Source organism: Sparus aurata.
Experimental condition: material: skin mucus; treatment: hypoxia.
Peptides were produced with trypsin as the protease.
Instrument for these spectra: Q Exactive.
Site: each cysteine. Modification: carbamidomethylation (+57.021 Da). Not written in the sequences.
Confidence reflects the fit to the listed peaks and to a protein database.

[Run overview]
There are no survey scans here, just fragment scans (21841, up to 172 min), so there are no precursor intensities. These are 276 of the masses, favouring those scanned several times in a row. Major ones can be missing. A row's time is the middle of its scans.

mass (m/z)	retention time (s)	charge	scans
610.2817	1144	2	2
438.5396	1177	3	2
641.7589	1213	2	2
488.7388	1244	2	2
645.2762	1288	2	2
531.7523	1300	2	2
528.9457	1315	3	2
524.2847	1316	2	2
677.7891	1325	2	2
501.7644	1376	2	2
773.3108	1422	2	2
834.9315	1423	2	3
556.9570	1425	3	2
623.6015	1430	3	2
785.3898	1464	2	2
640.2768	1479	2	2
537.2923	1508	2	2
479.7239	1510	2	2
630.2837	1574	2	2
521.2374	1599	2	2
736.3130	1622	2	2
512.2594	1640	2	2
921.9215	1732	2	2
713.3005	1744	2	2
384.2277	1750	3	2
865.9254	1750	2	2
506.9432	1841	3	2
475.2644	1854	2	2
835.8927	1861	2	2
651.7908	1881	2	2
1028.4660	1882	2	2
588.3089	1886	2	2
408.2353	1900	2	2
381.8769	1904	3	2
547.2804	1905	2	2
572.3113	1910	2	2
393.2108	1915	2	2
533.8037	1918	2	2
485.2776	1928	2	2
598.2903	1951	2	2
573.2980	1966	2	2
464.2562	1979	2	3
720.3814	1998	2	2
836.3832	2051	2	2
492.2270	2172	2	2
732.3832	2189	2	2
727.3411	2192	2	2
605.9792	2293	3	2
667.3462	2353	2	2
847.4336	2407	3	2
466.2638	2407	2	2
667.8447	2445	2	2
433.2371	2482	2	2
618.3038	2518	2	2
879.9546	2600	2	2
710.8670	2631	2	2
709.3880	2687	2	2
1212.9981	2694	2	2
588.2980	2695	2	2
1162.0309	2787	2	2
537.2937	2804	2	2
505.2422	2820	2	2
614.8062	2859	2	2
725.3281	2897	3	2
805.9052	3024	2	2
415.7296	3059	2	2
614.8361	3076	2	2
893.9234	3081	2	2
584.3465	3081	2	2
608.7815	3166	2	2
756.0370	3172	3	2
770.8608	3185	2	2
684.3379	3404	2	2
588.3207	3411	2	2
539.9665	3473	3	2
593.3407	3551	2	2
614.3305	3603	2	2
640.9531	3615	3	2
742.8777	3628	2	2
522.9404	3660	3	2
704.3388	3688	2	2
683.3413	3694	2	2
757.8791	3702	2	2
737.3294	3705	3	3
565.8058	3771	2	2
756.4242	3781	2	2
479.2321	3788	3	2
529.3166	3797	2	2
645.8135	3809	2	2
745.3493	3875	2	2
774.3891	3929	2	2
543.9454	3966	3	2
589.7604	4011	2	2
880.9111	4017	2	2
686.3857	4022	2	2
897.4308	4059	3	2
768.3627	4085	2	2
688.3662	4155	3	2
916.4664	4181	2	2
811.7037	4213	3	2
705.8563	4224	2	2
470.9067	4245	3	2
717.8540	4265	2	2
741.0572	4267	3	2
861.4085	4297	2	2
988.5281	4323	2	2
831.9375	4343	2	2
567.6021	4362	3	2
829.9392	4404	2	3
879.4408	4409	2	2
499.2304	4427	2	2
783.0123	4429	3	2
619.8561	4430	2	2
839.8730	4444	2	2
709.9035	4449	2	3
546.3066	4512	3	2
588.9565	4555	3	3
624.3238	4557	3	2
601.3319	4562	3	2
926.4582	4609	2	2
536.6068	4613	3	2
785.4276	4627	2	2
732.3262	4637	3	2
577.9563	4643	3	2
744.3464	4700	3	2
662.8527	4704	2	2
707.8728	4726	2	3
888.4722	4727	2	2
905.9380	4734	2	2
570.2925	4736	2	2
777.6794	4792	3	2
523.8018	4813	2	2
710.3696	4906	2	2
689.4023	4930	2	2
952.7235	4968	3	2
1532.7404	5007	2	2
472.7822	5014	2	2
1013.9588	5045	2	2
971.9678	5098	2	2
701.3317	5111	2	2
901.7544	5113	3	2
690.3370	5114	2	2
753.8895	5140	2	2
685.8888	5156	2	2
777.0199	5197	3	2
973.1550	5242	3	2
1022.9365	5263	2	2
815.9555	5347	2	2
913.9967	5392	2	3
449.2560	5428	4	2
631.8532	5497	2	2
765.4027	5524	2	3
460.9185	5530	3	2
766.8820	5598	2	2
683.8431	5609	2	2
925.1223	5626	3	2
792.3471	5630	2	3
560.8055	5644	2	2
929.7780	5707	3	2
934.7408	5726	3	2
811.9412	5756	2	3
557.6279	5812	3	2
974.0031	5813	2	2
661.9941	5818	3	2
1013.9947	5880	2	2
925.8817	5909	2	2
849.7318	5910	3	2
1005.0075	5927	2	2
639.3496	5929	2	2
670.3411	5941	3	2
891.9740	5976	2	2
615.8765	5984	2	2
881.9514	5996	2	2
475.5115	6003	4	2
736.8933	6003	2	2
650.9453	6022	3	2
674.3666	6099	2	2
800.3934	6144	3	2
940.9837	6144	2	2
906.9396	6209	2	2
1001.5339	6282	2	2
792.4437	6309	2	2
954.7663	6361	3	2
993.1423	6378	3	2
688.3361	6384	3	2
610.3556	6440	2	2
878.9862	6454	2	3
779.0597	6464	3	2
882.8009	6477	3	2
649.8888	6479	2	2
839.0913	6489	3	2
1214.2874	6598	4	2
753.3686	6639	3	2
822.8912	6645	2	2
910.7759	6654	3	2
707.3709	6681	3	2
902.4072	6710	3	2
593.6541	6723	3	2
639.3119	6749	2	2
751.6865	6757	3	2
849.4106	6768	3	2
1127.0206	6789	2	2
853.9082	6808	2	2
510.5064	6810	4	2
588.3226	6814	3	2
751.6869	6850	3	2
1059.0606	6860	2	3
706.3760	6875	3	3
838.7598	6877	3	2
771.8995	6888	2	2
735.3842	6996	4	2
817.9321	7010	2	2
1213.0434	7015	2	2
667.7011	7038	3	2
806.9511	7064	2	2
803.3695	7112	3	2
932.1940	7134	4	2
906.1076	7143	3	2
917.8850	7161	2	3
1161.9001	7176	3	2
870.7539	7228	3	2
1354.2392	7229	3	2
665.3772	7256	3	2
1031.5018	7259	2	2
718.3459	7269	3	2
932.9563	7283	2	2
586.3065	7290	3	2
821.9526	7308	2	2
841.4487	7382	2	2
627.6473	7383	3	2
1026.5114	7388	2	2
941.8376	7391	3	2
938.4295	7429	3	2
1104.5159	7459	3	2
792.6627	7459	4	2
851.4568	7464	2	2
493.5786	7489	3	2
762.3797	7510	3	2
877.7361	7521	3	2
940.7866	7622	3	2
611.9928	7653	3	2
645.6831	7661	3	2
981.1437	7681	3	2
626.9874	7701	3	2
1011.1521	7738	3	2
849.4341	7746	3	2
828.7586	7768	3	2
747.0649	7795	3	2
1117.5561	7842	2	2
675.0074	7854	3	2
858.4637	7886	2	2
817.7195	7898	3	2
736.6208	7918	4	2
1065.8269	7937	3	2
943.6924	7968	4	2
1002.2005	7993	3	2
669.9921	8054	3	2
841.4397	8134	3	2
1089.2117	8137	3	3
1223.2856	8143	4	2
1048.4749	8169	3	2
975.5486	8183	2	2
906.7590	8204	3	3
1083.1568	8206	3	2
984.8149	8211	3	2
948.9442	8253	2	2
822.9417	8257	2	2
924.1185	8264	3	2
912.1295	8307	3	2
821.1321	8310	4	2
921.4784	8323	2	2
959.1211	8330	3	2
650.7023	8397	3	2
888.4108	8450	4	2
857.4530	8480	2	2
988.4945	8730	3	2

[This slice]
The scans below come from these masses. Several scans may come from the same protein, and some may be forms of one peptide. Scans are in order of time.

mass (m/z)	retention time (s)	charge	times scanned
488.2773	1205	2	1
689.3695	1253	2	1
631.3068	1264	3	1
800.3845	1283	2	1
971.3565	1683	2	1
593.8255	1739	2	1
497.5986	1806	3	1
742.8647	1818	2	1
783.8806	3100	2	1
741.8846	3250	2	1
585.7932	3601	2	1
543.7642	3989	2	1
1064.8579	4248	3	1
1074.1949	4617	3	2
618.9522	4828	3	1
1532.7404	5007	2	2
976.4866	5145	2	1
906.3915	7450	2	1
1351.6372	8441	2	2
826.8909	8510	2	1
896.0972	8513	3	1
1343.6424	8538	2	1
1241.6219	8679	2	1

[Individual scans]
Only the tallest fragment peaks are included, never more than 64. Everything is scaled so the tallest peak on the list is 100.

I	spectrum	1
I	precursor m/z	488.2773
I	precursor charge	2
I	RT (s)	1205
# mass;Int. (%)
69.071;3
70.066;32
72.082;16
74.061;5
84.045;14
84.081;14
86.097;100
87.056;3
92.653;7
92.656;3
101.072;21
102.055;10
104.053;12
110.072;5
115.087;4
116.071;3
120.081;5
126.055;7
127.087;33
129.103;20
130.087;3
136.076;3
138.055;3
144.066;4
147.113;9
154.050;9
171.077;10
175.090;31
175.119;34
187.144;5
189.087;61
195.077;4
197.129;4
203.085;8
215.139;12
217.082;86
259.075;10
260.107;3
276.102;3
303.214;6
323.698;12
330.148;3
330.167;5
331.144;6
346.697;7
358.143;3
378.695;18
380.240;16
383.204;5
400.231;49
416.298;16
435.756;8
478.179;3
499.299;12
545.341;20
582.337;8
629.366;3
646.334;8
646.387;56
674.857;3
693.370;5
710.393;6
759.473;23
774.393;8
Peak annotations: 175.12 -> y_1, 303.21 -> y_2, 416.30 -> y_3, 545.34 -> y_4, 646.39 -> y_5, 323.70 -> y_5++, 759.47 -> y_6, 380.24 -> y_6++, 217.08 -> b_2, 330.17 -> b_3, 629.37 -> y_5-NH3, 435.76 -> y_7-H2O++, 189.09 -> a_2, 187.14 -> IT-CO internal, 197.13 -> IT-H2O internal, 215.14 -> IT internal, 74.06 -> immonium T, 84.05 -> immonium E-H2O, 84.08 -> immonium K-NH3, 86.10 -> immonium L/I, 102.06 -> immonium E
Putative peptide: SEITEIKR, very high
Source protein: Keratin, type I cytoskeletal 13-like (LOC115575999, A0A671WEC4) (or a close relative)

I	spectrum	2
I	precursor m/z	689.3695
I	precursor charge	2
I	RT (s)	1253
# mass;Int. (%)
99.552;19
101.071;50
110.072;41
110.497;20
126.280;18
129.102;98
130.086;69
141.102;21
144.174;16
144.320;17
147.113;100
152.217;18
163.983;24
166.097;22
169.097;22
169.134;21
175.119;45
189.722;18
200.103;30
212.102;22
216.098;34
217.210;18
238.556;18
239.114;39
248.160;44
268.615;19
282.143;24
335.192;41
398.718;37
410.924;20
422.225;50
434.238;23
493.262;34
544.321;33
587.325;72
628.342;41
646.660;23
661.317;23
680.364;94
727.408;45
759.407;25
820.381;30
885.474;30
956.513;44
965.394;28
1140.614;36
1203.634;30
Peak annotations: 147.11 -> y_1, 248.16 -> y_2, 335.19 -> y_3, 422.23 -> y_4, 493.26 -> y_5, 628.34 -> b_6, 727.41 -> b_7, 885.47 -> b_9, 956.51 -> b_10, 129.10 -> y_1-H2O, 130.09 -> y_1-NH3, 1203.63 -> y_13-H2O, 398.72 -> b_8-H2O++, 434.24 -> b_9-H2O++, 680.36 -> precursor-H2O++
Putative peptide: RLAASEVSAASSTK, very high
Source protein: Echinoderm microtubule-associated protein-like 4 (LOC115597163, A0A671XS99)

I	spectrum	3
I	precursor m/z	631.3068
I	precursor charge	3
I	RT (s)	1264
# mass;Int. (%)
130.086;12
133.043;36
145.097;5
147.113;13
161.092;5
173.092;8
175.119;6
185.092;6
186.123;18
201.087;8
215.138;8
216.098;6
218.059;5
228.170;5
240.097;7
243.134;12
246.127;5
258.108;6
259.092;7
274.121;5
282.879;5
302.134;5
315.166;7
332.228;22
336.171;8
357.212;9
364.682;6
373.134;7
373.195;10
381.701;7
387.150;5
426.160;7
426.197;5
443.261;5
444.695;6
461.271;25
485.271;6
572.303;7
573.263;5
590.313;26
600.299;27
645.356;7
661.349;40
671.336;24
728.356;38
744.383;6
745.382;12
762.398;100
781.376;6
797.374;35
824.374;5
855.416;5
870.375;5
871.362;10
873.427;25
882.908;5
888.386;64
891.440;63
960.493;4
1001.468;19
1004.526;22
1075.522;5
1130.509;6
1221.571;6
Peak annotations: 147.11 -> y_1, 332.23 -> y_3, 461.27 -> y_4, 590.31 -> y_5, 661.35 -> y_6, 762.40 -> y_7, 381.70 -> y_7++, 891.44 -> y_8, 1004.53 -> y_9, 1221.57 -> y_11, 228.17 -> b_2, 357.21 -> b_3, 485.27 -> b_4, 600.30 -> b_5, 671.34 -> b_6, 336.17 -> b_6++, 728.36 -> b_7, 364.68 -> b_7++, 888.39 -> b_8, 444.70 -> b_8++, 1001.47 -> b_9, 1130.51 -> b_10, 130.09 -> y_1-NH3, 443.26 -> y_4-H2O, 572.30 -> y_5-H2O, 744.38 -> y_7-H2O, 873.43 -> y_8-H2O, 870.38 -> b_8-H2O, 871.36 -> b_8-NH3, 145.10 -> TA-CO internal, 173.09 -> TA internal, 186.12 -> GK internal, 201.09 -> AE internal, 215.14 -> LE-CO internal, 218.06 -> GC internal, 240.10 -> EQ-H2O internal, 243.13 -> LE internal, 246.13 -> CL-CO internal, 258.11 -> EQ internal, 259.09 -> EE internal, 274.12 -> CL internal, 302.13 -> ETA internal, 315.17 -> EGK internal, 373.13 -> EQD internal, 387.15 -> AEEG internal, 133.04 -> immonium C(cam)
Putative peptide: KVEQDAGCLETAEEGKK, very high
Source protein: Myosin-9 (MYH9, A0A671YF98)

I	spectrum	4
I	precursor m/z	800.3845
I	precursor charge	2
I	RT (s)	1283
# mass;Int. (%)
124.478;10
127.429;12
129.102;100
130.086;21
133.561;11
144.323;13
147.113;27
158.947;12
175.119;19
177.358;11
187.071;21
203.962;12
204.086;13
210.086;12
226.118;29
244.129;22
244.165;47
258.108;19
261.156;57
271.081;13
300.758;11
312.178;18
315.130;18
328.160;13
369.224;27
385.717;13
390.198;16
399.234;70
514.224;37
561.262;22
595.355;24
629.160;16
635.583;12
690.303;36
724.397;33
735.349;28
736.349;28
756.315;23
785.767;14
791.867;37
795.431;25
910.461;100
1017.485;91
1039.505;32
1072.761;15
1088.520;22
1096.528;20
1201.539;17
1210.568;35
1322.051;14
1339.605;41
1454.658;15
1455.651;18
Peak annotations: 147.11 -> y_1, 261.16 -> y_2, 390.20 -> y_3, 561.26 -> y_5, 690.30 -> y_6, 1201.54 -> y_11, 399.23 -> b_3, 595.36 -> b_5, 724.40 -> b_6, 795.43 -> b_7, 910.46 -> b_8, 1039.51 -> b_9, 1096.53 -> b_10, 1210.57 -> b_11, 1339.61 -> b_12, 129.10 -> y_1-H2O, 130.09 -> y_1-NH3, 244.13 -> y_2-NH3, 791.87 -> precursor-NH3++, 187.07 -> AD internal
Putative peptide: RLEPVEADEGNENK, very high
Source protein: deoxyhypusine synthase (DHPS, A0A671WRM8)

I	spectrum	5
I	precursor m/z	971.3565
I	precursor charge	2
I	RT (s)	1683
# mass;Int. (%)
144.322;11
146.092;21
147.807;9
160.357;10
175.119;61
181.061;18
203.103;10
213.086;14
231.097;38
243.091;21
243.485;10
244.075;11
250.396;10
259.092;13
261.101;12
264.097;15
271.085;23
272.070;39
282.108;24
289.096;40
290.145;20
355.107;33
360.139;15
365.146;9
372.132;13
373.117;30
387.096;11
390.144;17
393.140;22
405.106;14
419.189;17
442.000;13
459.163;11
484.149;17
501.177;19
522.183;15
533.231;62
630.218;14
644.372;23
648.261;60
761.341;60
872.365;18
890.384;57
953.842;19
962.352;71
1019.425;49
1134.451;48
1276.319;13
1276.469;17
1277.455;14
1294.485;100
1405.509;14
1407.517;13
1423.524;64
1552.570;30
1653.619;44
Peak annotations: 175.12 -> y_1, 290.15 -> y_2, 419.19 -> y_3, 533.23 -> y_4, 648.26 -> y_5, 761.34 -> y_6, 890.38 -> y_7, 1019.43 -> y_8, 1134.45 -> y_9, 1294.49 -> y_10, 1423.52 -> y_11, 1552.57 -> y_12, 1653.62 -> y_13, 289.10 -> b_2, 390.14 -> b_3, 1277.46 -> y_10-NH3, 1405.51 -> y_11-H2O, 271.09 -> b_2-H2O, 272.07 -> b_2-NH3, 372.13 -> b_3-H2O, 373.12 -> b_3-NH3, 501.18 -> b_4-H2O, 630.22 -> b_5-H2O, 261.10 -> a_2, 962.35 -> precursor-H2O++, 203.10 -> TE-CO internal, 213.09 -> TE-H2O internal, 231.10 -> TE internal, 259.09 -> EE internal, 360.14 -> TEE internal, 387.10 -> ECD-H2O internal, 405.11 -> ECD internal
Putative peptide: QCTEECDEELDNEDR, very high
Source protein: 14-3-3 domain-containing protein (ywhaz, A0A671TNW1)

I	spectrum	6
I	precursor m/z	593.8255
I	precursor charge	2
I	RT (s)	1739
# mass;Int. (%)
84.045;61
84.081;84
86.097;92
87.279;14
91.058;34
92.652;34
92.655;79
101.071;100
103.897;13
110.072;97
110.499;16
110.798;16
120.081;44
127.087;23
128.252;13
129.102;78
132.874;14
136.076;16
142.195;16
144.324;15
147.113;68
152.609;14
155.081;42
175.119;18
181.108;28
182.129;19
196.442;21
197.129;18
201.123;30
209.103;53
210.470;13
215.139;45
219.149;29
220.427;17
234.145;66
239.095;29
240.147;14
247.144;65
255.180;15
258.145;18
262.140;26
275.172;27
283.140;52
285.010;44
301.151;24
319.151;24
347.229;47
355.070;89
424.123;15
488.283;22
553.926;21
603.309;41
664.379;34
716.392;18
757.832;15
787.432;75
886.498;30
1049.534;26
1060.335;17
Peak annotations: 147.11 -> y_1, 275.17 -> y_2, 488.28 -> y_4, 603.31 -> y_5, 716.39 -> y_6, 787.43 -> y_7, 886.50 -> y_8, 301.15 -> b_3, 129.10 -> y_1-H2O, 258.15 -> y_2-NH3, 155.08 -> b_2-H2O, 283.14 -> b_3-H2O, 84.05 -> immonium Q-NH3, 84.08 -> immonium K-NH3, 86.10 -> immonium L/I, 101.07 -> immonium Q
Putative peptide: ATQVALDNVQK, very high
Source protein: Aminopeptidase (erap2, A0A671VS60)

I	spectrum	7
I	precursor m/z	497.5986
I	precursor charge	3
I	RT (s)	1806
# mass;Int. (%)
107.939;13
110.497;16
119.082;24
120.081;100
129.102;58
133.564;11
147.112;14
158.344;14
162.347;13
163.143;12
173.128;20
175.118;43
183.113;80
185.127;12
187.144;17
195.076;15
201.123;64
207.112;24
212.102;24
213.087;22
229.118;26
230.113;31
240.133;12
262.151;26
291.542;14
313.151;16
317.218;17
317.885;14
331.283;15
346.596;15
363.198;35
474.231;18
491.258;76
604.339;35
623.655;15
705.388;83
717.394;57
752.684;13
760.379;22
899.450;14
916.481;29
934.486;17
Peak annotations: 175.12 -> y_1, 262.15 -> y_2, 363.20 -> y_3, 491.26 -> y_4, 604.34 -> y_5, 705.39 -> y_6, 934.49 -> y_8, 229.12 -> b_2, 474.23 -> y_4-NH3, 916.48 -> y_8-H2O, 201.12 -> a_2
Putative peptide: EVVTQTQTLQTSR, very high
Source protein: a variant or close relative of Keratin, type I cytoskeletal 13-like (LOC115575999, A0A671WEC4)

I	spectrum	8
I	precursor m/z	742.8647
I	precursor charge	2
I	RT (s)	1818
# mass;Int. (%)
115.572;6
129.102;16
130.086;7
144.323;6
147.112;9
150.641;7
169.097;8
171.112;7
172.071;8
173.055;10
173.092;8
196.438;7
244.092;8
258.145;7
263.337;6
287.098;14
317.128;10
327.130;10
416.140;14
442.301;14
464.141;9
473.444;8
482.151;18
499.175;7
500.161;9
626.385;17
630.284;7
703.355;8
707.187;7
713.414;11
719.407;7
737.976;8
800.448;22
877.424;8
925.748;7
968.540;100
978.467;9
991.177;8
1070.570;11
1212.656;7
Peak annotations: 147.11 -> y_1, 442.30 -> y_4, 626.39 -> y_6, 713.41 -> y_7, 800.45 -> y_8, 968.54 -> y_10, 173.06 -> b_2, 287.10 -> b_3, 416.14 -> b_4, 129.10 -> y_1-H2O, 130.09 -> y_1-NH3, 499.18 -> b_5-H2O, 500.16 -> b_5-NH3, 169.10 -> PA internal, 172.07 -> GN internal, 244.09 -> NE internal
Putative peptide: DGNETPASSPSPVVK, very high
Source protein: Beta/gamma crystallin 'Greek key' domain-containing protein (A0A671WJC7)

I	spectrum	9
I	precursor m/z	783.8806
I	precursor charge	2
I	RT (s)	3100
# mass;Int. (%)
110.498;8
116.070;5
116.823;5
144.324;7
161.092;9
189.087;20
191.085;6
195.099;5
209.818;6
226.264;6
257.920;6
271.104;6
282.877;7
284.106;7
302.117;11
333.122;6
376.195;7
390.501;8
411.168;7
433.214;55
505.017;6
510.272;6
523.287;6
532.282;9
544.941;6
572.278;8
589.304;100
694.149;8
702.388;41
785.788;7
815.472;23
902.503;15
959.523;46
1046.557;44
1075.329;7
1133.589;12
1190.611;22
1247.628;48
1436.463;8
Peak annotations: 376.20 -> y_4, 433.21 -> y_5, 532.28 -> y_6, 589.30 -> y_7, 702.39 -> y_8, 815.47 -> y_9, 902.50 -> y_10, 959.52 -> y_11, 1046.56 -> y_12, 1133.59 -> y_13, 1190.61 -> y_14, 1247.63 -> y_15, 189.09 -> b_2, 572.28 -> y_7-NH3, 302.12 -> b_3-H2O, 161.09 -> a_2, 333.12 -> SMGG internal
Putative peptide: TSMGGSSGSLIGVGGGSR, very high
Source protein: Keratin, type I cytoskeletal 13-like (LOC115575999, A0A671WD09) (or a close relative)

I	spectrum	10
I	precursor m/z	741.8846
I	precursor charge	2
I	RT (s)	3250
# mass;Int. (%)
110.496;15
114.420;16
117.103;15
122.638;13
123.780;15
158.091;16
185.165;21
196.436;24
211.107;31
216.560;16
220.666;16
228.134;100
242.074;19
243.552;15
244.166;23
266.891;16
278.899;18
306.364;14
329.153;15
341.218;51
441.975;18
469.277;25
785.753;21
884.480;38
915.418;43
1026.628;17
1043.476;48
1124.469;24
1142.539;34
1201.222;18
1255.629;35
Peak annotations: 244.17 -> y_2, 469.28 -> y_5, 915.42 -> y_9, 1043.48 -> y_10, 1142.54 -> y_11, 1255.63 -> y_12, 228.13 -> b_2, 341.22 -> b_3, 211.11 -> b_2-NH3
Putative peptide: VQLVQDEAMGPAPK, high
Source protein: Methionine adenosyltransferase 2 subunit beta (MAT2B, A0A671TSU7)

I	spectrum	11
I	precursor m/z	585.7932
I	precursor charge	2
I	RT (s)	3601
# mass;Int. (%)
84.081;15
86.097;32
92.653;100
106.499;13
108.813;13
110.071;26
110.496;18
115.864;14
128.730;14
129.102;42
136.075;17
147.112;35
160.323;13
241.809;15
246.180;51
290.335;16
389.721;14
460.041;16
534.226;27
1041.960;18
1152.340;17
Peak annotations: none
Putative peptide: none found

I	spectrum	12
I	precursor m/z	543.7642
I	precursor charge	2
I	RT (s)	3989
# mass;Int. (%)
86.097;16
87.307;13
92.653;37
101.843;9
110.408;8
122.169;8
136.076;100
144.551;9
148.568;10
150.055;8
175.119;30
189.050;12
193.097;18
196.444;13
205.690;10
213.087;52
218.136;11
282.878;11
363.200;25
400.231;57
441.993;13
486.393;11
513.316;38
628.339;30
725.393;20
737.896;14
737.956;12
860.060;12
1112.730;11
Peak annotations: 175.12 -> y_1, 400.23 -> y_3, 513.32 -> y_4, 628.34 -> y_5, 725.39 -> y_6, 363.20 -> y_6++, 213.09 -> PD internal, 86.10 -> immonium L/I, 136.08 -> immonium Y
Putative peptide: [-17.0265]-QSYPDLPQR, very high
Source protein: B30.2/SPRY domain-containing protein (LOC115570627, A0A671Y2X0)

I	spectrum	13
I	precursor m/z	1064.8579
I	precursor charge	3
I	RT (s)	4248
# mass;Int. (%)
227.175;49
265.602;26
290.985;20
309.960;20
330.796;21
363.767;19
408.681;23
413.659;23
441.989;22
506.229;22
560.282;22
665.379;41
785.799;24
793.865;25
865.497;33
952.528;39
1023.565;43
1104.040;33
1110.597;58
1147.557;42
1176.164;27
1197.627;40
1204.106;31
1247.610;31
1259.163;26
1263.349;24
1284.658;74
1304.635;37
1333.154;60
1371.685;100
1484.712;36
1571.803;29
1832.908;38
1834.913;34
Peak annotations: 1110.60 -> y_11, 1197.63 -> y_12, 1284.66 -> y_13, 1371.69 -> y_14, 1571.80 -> y_16, 1832.91 -> y_19, 1104.04 -> y_23++, 1147.56 -> y_24++, 1204.11 -> y_25++, 1247.61 -> y_26++, 1304.64 -> y_28++, 1333.15 -> y_29++, 227.18 -> b_2
Putative peptide: LLDGEGGGSISSSSLSSSSLSSSSASTVTSTTKQ, high
Source protein: Keratin, type I cytoskeletal 13-like (LOC115575999, A0A671WEC4) (or a close relative)

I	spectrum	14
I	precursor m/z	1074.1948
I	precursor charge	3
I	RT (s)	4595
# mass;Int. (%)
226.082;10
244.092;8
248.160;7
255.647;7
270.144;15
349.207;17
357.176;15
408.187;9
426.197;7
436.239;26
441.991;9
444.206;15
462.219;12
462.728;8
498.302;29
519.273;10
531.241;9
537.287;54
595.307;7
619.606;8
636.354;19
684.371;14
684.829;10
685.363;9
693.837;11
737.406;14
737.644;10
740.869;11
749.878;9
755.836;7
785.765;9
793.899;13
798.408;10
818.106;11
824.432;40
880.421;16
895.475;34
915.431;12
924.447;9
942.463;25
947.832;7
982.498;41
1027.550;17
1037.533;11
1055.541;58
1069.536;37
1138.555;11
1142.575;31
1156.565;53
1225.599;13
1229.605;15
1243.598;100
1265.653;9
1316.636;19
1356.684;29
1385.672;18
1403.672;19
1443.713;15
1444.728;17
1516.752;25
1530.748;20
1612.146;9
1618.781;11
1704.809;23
Peak annotations: 248.16 -> y_2, 349.21 -> y_3, 436.24 -> y_4, 537.29 -> y_5, 636.35 -> y_6, 737.41 -> y_7, 824.43 -> y_8, 895.48 -> y_9, 982.50 -> y_10, 1069.54 -> y_11, 1156.57 -> y_12, 1243.60 -> y_13, 1356.68 -> y_14, 1443.71 -> y_15, 1530.75 -> y_16, 1704.81 -> y_18, 498.30 -> b_4, 684.37 -> b_6, 798.41 -> b_8, 942.46 -> b_10, 1055.54 -> b_11, 1142.58 -> b_12, 1229.61 -> b_13, 1316.64 -> b_14, 1403.67 -> b_15, 1516.75 -> b_16, 519.27 -> y_5-H2O, 1138.56 -> y_12-H2O, 1225.60 -> y_13-H2O, 924.45 -> b_10-H2O, 462.73 -> b_10-H2O++, 1037.53 -> b_11-H2O, 1385.67 -> b_15-H2O, 749.88 -> b_16-H2O++, 880.42 -> b_19-H2O++, 1027.55 -> a_11, 226.08 -> GEG-H2O internal, 244.09 -> GEG internal, 1444.73 -> y_15 13C
Putative peptide: RLLDGEGGGSISSSSLSSSSLSSSSASTVTSTTK, very high
Source protein: Keratin, type I cytoskeletal 13-like (LOC115575999, A0A671WEC4) (or a close relative)

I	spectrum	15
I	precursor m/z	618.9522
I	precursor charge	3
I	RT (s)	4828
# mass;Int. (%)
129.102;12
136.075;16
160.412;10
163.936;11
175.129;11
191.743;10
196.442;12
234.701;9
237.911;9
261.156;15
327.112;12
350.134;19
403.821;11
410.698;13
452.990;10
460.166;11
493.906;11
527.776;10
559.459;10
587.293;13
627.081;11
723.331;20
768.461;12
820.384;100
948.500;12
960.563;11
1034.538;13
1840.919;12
Peak annotations: 723.33 -> y_6, 820.38 -> y_7, 410.70 -> y_7++, 350.13 -> b_3, 129.10 -> y_1-H2O, 460.17 -> TDDQ internal, 136.08 -> immonium Y
Putative peptide: YADLTDDQLPSCESLK, low
Source protein: Phosphoglycerate mutase (pgam1b, A0A671TEY4), if the peptide is right

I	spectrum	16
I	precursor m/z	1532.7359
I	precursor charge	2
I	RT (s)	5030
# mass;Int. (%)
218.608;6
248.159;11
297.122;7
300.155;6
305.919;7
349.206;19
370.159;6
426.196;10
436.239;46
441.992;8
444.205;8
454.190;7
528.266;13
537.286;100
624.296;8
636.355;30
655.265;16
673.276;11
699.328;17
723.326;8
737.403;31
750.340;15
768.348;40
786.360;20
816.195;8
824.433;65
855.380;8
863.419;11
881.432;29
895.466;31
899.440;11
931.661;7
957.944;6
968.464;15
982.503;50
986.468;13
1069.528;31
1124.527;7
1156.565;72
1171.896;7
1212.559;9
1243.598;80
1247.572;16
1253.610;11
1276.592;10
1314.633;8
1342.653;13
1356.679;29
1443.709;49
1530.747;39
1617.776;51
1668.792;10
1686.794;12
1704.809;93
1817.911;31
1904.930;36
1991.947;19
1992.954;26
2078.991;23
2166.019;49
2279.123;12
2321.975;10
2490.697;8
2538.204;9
Relative to scan 13, this peptide measures about 128.09 Da lighter. Moved by the same mass: that scan's y_11 to 982.50 (y_10 here), y_12 to 1069.53 (y_11 here), y_13 to 1156.57 (y_12 here), y_14 to 1243.60 (y_13 here), y_16 to 1443.71 (y_15 here).
Peak annotations: 248.16 -> y_2, 349.21 -> y_3, 436.24 -> y_4, 537.29 -> y_5, 636.36 -> y_6, 737.40 -> y_7, 824.43 -> y_8, 895.47 -> y_9, 982.50 -> y_10, 1069.53 -> y_11, 1156.57 -> y_12, 1243.60 -> y_13, 1356.68 -> y_14, 1443.71 -> y_15, 1530.75 -> y_16, 1617.78 -> y_17, 1704.81 -> y_18, 1904.93 -> y_20, 1991.95 -> y_21, 2078.99 -> y_22, 2166.02 -> y_23, 2279.12 -> y_24, 528.27 -> b_5, 699.33 -> b_8, 786.36 -> b_9, 899.44 -> b_10, 986.47 -> b_11, 1247.57 -> b_14, 1686.79 -> y_18-H2O, 624.30 -> b_7-H2O, 768.35 -> b_9-H2O, 881.43 -> b_10-H2O, 968.46 -> b_11-H2O, 1342.65 -> b_15-H2O, 1992.95 -> y_21 13C
Putative peptide: LLDGEGGGSISSSSLSSSSLSSSSASTVTSTTK, very high
Source protein: Keratin, type I cytoskeletal 13-like (LOC115575999, A0A671WEC4) (or a close relative)

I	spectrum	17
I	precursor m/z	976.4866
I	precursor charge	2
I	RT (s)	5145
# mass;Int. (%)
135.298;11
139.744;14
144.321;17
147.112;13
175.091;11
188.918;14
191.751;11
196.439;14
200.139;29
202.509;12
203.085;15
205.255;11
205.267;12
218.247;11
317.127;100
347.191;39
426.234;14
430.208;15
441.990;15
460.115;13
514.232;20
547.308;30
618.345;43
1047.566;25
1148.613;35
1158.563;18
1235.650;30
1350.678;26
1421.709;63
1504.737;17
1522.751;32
Peak annotations: 147.11 -> y_1, 347.19 -> y_3, 547.31 -> y_5, 618.35 -> y_6, 1047.57 -> y_11, 1148.61 -> y_12, 1235.65 -> y_13, 1350.68 -> y_14, 1421.71 -> y_15, 1522.75 -> y_16, 203.09 -> b_2, 317.13 -> b_3, 430.21 -> b_4, 1504.74 -> y_16-H2O, 514.23 -> b_5-NH3, 175.09 -> a_2
Putative peptide: MANLTADSTASSAIATVAEK, very high
Source protein: Beta/gamma crystallin 'Greek key' domain-containing protein (A0A671WJC7)

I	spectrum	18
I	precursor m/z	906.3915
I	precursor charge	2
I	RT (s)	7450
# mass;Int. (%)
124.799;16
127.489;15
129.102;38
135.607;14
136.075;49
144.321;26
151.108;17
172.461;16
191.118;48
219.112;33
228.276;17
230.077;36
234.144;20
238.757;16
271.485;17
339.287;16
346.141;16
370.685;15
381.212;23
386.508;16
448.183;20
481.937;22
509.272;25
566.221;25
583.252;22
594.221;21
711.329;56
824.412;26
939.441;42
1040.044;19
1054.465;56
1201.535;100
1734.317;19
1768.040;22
Peak annotations: 234.14 -> y_2, 381.21 -> y_3, 509.27 -> y_4, 711.33 -> y_6, 824.41 -> y_7, 939.44 -> y_8, 1054.47 -> y_9, 1201.54 -> y_10, 219.11 -> b_2, 448.18 -> b_4, 129.10 -> y_1-H2O, 594.22 -> b_5-NH3, 191.12 -> a_2, 230.08 -> DN internal, 136.08 -> immonium Y
Putative peptide: FADNYFDDISDQFSK, very high
Source protein: Interferon-induced protein 44-like (LOC115591089, A0A671V4W5)

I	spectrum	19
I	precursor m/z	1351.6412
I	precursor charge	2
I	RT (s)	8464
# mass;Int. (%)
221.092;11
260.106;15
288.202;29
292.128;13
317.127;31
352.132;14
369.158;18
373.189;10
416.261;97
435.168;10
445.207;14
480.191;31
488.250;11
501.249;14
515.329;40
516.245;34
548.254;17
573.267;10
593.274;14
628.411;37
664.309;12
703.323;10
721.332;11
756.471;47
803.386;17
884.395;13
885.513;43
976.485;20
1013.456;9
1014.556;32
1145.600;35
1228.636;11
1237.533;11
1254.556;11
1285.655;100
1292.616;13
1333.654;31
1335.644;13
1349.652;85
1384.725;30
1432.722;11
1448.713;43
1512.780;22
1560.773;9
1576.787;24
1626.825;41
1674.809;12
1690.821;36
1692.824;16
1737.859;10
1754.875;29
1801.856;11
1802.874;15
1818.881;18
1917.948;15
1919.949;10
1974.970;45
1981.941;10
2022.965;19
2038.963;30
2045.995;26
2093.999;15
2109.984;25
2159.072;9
Peak annotations: 288.20 -> y_2, 416.26 -> y_3, 515.33 -> y_4, 628.41 -> y_5, 756.47 -> y_6, 885.51 -> y_7, 1014.56 -> y_8, 1145.60 -> y_9, 1349.65 -> y_11, 1448.71 -> y_12, 1576.79 -> y_13, 1690.82 -> y_14, 1818.88 -> y_15, 1981.94 -> y_16, 2038.96 -> y_17, 2109.98 -> y_18, 221.09 -> b_2, 352.13 -> b_3, 480.19 -> b_4, 593.27 -> b_5, 664.31 -> b_6, 721.33 -> b_7, 884.40 -> b_8, 1254.56 -> b_11, 1228.64 -> y_10-CH4SO, 1285.66 -> y_11-CH4SO, 1384.73 -> y_12-CH4SO, 1512.78 -> y_13-CH4SO, 1626.83 -> y_14-CH4SO, 1754.88 -> y_15-CH4SO, 1801.86 -> y_15-NH3, 1917.95 -> y_16-CH4SO, 1974.97 -> y_17-CH4SO, 2046.00 -> y_18-CH4SO, 703.32 -> b_7-H2O, 1237.53 -> b_11-NH3, 260.11 -> MQ internal, 292.13 -> YQ internal, 317.13 -> GMQ internal, 373.19 -> MQL internal
Putative peptide: YGMQLAGYQNQVGM[+15.9949]MEEQLVQLR, high
Source protein: Keratin, type I cytoskeletal 13-like (LOC115575999, A0A671WEC4) (or a close relative)

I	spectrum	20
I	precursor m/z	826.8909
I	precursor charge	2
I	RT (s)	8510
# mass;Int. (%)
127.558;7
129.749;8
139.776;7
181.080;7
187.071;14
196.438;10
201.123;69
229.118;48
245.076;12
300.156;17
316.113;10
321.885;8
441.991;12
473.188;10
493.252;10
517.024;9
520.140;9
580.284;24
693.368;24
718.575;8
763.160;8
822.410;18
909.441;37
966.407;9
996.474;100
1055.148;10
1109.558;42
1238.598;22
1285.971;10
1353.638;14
Peak annotations: 493.25 -> y_4, 580.28 -> y_5, 693.37 -> y_6, 822.41 -> y_7, 909.44 -> y_8, 996.47 -> y_9, 1109.56 -> y_10, 1238.60 -> y_11, 1353.64 -> y_12, 229.12 -> b_2, 300.16 -> b_3, 201.12 -> a_2, 187.07 -> AD internal, 245.08 -> DE internal, 316.11 -> ADE internal
Putative peptide: DLADELSSELSGNFR, very high
Source protein: Annexin (ANXA4, A0A671WMU2)

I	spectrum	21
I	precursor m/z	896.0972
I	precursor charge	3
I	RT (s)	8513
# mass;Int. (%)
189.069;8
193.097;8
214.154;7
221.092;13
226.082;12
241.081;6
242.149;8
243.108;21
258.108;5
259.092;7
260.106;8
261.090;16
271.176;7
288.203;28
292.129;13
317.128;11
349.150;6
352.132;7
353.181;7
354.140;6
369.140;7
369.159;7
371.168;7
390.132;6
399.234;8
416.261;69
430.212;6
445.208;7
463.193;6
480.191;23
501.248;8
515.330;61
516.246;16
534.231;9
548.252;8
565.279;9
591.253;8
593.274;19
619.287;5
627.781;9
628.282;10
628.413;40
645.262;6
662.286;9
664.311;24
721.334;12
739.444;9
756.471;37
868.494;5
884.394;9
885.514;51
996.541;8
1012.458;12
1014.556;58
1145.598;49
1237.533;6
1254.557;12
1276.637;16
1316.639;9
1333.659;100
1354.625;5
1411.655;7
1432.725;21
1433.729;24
Against scan 19, this peptide measures about 16.00 Da lighter. Recurring here: scan 19's y_2, y_3, y_4, y_5, y_6, y_7, y_8 and y_9. Moved by the same mass: scan 19's y_11 to 1333.66, y_12 to 1432.73.
Peak annotations: 288.20 -> y_2, 416.26 -> y_3, 515.33 -> y_4, 628.41 -> y_5, 756.47 -> y_6, 885.51 -> y_7, 1014.56 -> y_8, 1145.60 -> y_9, 1276.64 -> y_10, 1333.66 -> y_11, 1432.73 -> y_12, 221.09 -> b_2, 352.13 -> b_3, 480.19 -> b_4, 593.27 -> b_5, 664.31 -> b_6, 721.33 -> b_7, 884.39 -> b_8, 1012.46 -> b_9, 1254.56 -> b_11, 271.18 -> y_2-NH3, 399.23 -> y_3-NH3, 739.44 -> y_6-NH3, 868.49 -> y_7-NH3, 996.54 -> y_8-H2O, 1316.64 -> y_11-NH3, 1237.53 -> b_11-NH3, 193.10 -> a_2, 565.28 -> a_5, 189.07 -> GM internal, 214.15 -> QL-CO internal, 241.08 -> EE-H2O internal, 242.15 -> QL internal, 243.11 -> QN internal, 258.11 -> EQ internal, 259.09 -> EE internal, 260.11 -> MQ internal, 261.09 -> ME internal, 292.13 -> YQ internal, 317.13 -> GMQ internal, 349.15 -> GYQ internal, 371.17 -> QNQ internal, 390.13 -> MEE internal, 430.21 -> GMQL internal, 463.19 -> GYQN internal, 534.23 -> YQNQ internal, 1433.73 -> y_12 13C
Putative peptide: YGMQLAGYQNQVGMMEEQLVQLR, very high
Source protein: Keratin, type I cytoskeletal 13-like (LOC115575999, A0A671WEC4) (or a close relative)

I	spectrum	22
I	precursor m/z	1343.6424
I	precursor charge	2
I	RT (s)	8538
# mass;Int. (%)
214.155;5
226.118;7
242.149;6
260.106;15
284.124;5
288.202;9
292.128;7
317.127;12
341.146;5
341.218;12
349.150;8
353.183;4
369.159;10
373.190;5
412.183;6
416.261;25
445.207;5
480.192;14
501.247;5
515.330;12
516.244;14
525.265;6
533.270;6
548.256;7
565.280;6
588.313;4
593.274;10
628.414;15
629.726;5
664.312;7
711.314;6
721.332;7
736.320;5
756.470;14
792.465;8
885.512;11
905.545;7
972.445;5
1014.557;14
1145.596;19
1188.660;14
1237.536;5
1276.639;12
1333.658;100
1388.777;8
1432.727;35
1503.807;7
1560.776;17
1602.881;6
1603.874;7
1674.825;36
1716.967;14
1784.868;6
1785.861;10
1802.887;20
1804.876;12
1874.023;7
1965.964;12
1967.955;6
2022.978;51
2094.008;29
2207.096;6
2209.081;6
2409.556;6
The same neutral mass as scan 21, in a different charge state and at about the same time. The peaks in common include that scan's y_5, y_6, y_7, y_8, y_9, y_10, y_11 and y_12.
Peak annotations: 288.20 -> y_2, 416.26 -> y_3, 515.33 -> y_4, 628.41 -> y_5, 756.47 -> y_6, 885.51 -> y_7, 1014.56 -> y_8, 1145.60 -> y_9, 1276.64 -> y_10, 1333.66 -> y_11, 1432.73 -> y_12, 1560.78 -> y_13, 1674.83 -> y_14, 1802.89 -> y_15, 1965.96 -> y_16, 2022.98 -> y_17, 2094.01 -> y_18, 2207.10 -> y_19, 480.19 -> b_4, 593.27 -> b_5, 664.31 -> b_6, 721.33 -> b_7, 1784.87 -> y_15-H2O, 1785.86 -> y_15-NH3, 1237.54 -> b_11-NH3, 565.28 -> a_5, 214.16 -> QL-CO internal, 242.15 -> QL internal, 260.11 -> MQ internal, 292.13 -> YQ internal, 317.13 -> GMQ internal, 341.22 -> QLV internal, 349.15 -> GYQ internal, 373.19 -> MQL internal
Putative peptide: YGMQLAGYQNQVGMMEEQLVQLR, very high
Source protein: Keratin, type I cytoskeletal 13-like (LOC115575999, A0A671WEC4) (or a close relative)

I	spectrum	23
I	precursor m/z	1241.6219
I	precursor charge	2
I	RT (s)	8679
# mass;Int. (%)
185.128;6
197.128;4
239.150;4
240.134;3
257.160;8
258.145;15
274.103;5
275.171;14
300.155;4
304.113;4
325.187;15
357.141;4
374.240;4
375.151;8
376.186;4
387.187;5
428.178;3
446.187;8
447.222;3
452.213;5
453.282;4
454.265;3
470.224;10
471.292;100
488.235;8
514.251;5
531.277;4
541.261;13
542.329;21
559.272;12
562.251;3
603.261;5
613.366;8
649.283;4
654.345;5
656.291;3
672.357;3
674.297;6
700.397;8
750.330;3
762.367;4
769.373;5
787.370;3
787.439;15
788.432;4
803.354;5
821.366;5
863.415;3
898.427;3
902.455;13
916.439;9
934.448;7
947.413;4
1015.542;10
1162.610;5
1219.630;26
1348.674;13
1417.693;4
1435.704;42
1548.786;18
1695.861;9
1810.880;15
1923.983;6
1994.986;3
Peak annotations: 275.17 -> y_2, 374.24 -> y_3, 471.29 -> y_4, 542.33 -> y_5, 613.37 -> y_6, 700.40 -> y_7, 902.46 -> y_9, 1015.54 -> y_10, 1162.61 -> y_11, 1219.63 -> y_12, 1348.67 -> y_13, 1435.70 -> y_14, 1548.79 -> y_15, 1695.86 -> y_16, 1810.88 -> y_17, 1923.98 -> y_18, 185.13 -> b_2, 488.24 -> b_5, 559.27 -> b_6, 672.36 -> b_7, 934.45 -> b_9, 257.16 -> y_2-H2O, 258.15 -> y_2-NH3, 453.28 -> y_4-H2O, 454.27 -> y_4-NH3, 1417.69 -> y_14-H2O, 470.22 -> b_5-H2O, 541.26 -> b_6-H2O, 654.35 -> b_7-H2O, 769.37 -> b_8-H2O, 916.44 -> b_9-H2O, 531.28 -> a_6, 197.13 -> PV internal, 240.13 -> AAP internal, 274.10 -> SDA internal, 300.16 -> DAL internal, 304.11 -> TSD internal, 325.19 -> PVQ internal, 375.15 -> ATSD internal, 376.19 -> LDF internal, 387.19 -> SDAL internal, 447.22 -> ALDF internal
Putative peptide: IATSDALDFLSEGFLDSSAAPVQK, moderate

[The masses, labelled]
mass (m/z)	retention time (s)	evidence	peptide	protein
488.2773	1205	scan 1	SEITEIKR	Keratin, type I cytoskeletal 13-like (A0A671WEC4) (or a close relative)
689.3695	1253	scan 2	RLAASEVSAASSTK	Echinoderm microtubule-associated protein-like 4 (A0A671XS99)
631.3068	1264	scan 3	KVEQDAGCLETAEEGKK	MYH9
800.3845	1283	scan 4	RLEPVEADEGNENK	DHPS
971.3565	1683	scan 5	QCTEECDEELDNEDR	ywhaz
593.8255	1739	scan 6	ATQVALDNVQK	erap2
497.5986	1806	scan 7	EVVTQTQTLQTSR	a variant or close relative of Keratin, type I cytoskeletal 13-like (A0A671WEC4)
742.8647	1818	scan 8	DGNETPASSPSPVVK	Beta/gamma crystallin 'Greek key' domain-containing protein (A0A671WJC7)
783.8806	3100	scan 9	TSMGGSSGSLIGVGGGSR	Keratin, type I cytoskeletal 13-like (A0A671WD09) (or a close relative)
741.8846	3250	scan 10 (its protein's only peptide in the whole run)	VQLVQDEAMGPAPK	MAT2B (rests on one peptide)
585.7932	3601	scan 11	not assigned	-
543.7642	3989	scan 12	[-17.0265]-QSYPDLPQR	B30.2/SPRY domain-containing protein (A0A671Y2X0)
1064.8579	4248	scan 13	LLDGEGGGSISSSSLSSSSLSSSSASTVTSTTKQ	Keratin, type I cytoskeletal 13-like (A0A671WEC4) (or a close relative)
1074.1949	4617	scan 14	RLLDGEGGGSISSSSLSSSSLSSSSASTVTSTTK	Keratin, type I cytoskeletal 13-like (A0A671WEC4) (or a close relative)
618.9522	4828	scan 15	YADLTDDQLPSCESLK (uncertain)	pgam1b, if the peptide is right
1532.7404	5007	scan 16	LLDGEGGGSISSSSLSSSSLSSSSASTVTSTTK	Keratin, type I cytoskeletal 13-like (A0A671WEC4) (or a close relative)
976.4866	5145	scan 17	MANLTADSTASSAIATVAEK	Beta/gamma crystallin 'Greek key' domain-containing protein (A0A671WJC7)
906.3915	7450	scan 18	FADNYFDDISDQFSK	Interferon-induced protein 44-like (A0A671V4W5)
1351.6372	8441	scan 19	YGMQLAGYQNQVGM[+15.9949]MEEQLVQLR	Keratin, type I cytoskeletal 13-like (A0A671WEC4) (or a close relative)
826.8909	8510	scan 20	DLADELSSELSGNFR	ANXA4
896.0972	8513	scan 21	YGMQLAGYQNQVGMMEEQLVQLR	Keratin, type I cytoskeletal 13-like (A0A671WEC4) (or a close relative)
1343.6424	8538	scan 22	YGMQLAGYQNQVGMMEEQLVQLR	Keratin, type I cytoskeletal 13-like (A0A671WEC4) (or a close relative)
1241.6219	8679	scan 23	IATSDALDFLSEGFLDSSAAPVQK (uncertain)	-

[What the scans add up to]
- Scans 1, 7, 13, 14, 16, 19, 21 and 22: 6 peptides of Keratin, type I cytoskeletal 13-like (LOC115575999, A0A671WEC4) or of its close relatives.
- Scans 8 and 17: 2 peptides of Beta/gamma crystallin 'Greek key' domain-containing protein (A0A671WJC7). These scans cover residues 250-264 and 626-645 of its 1578 residues.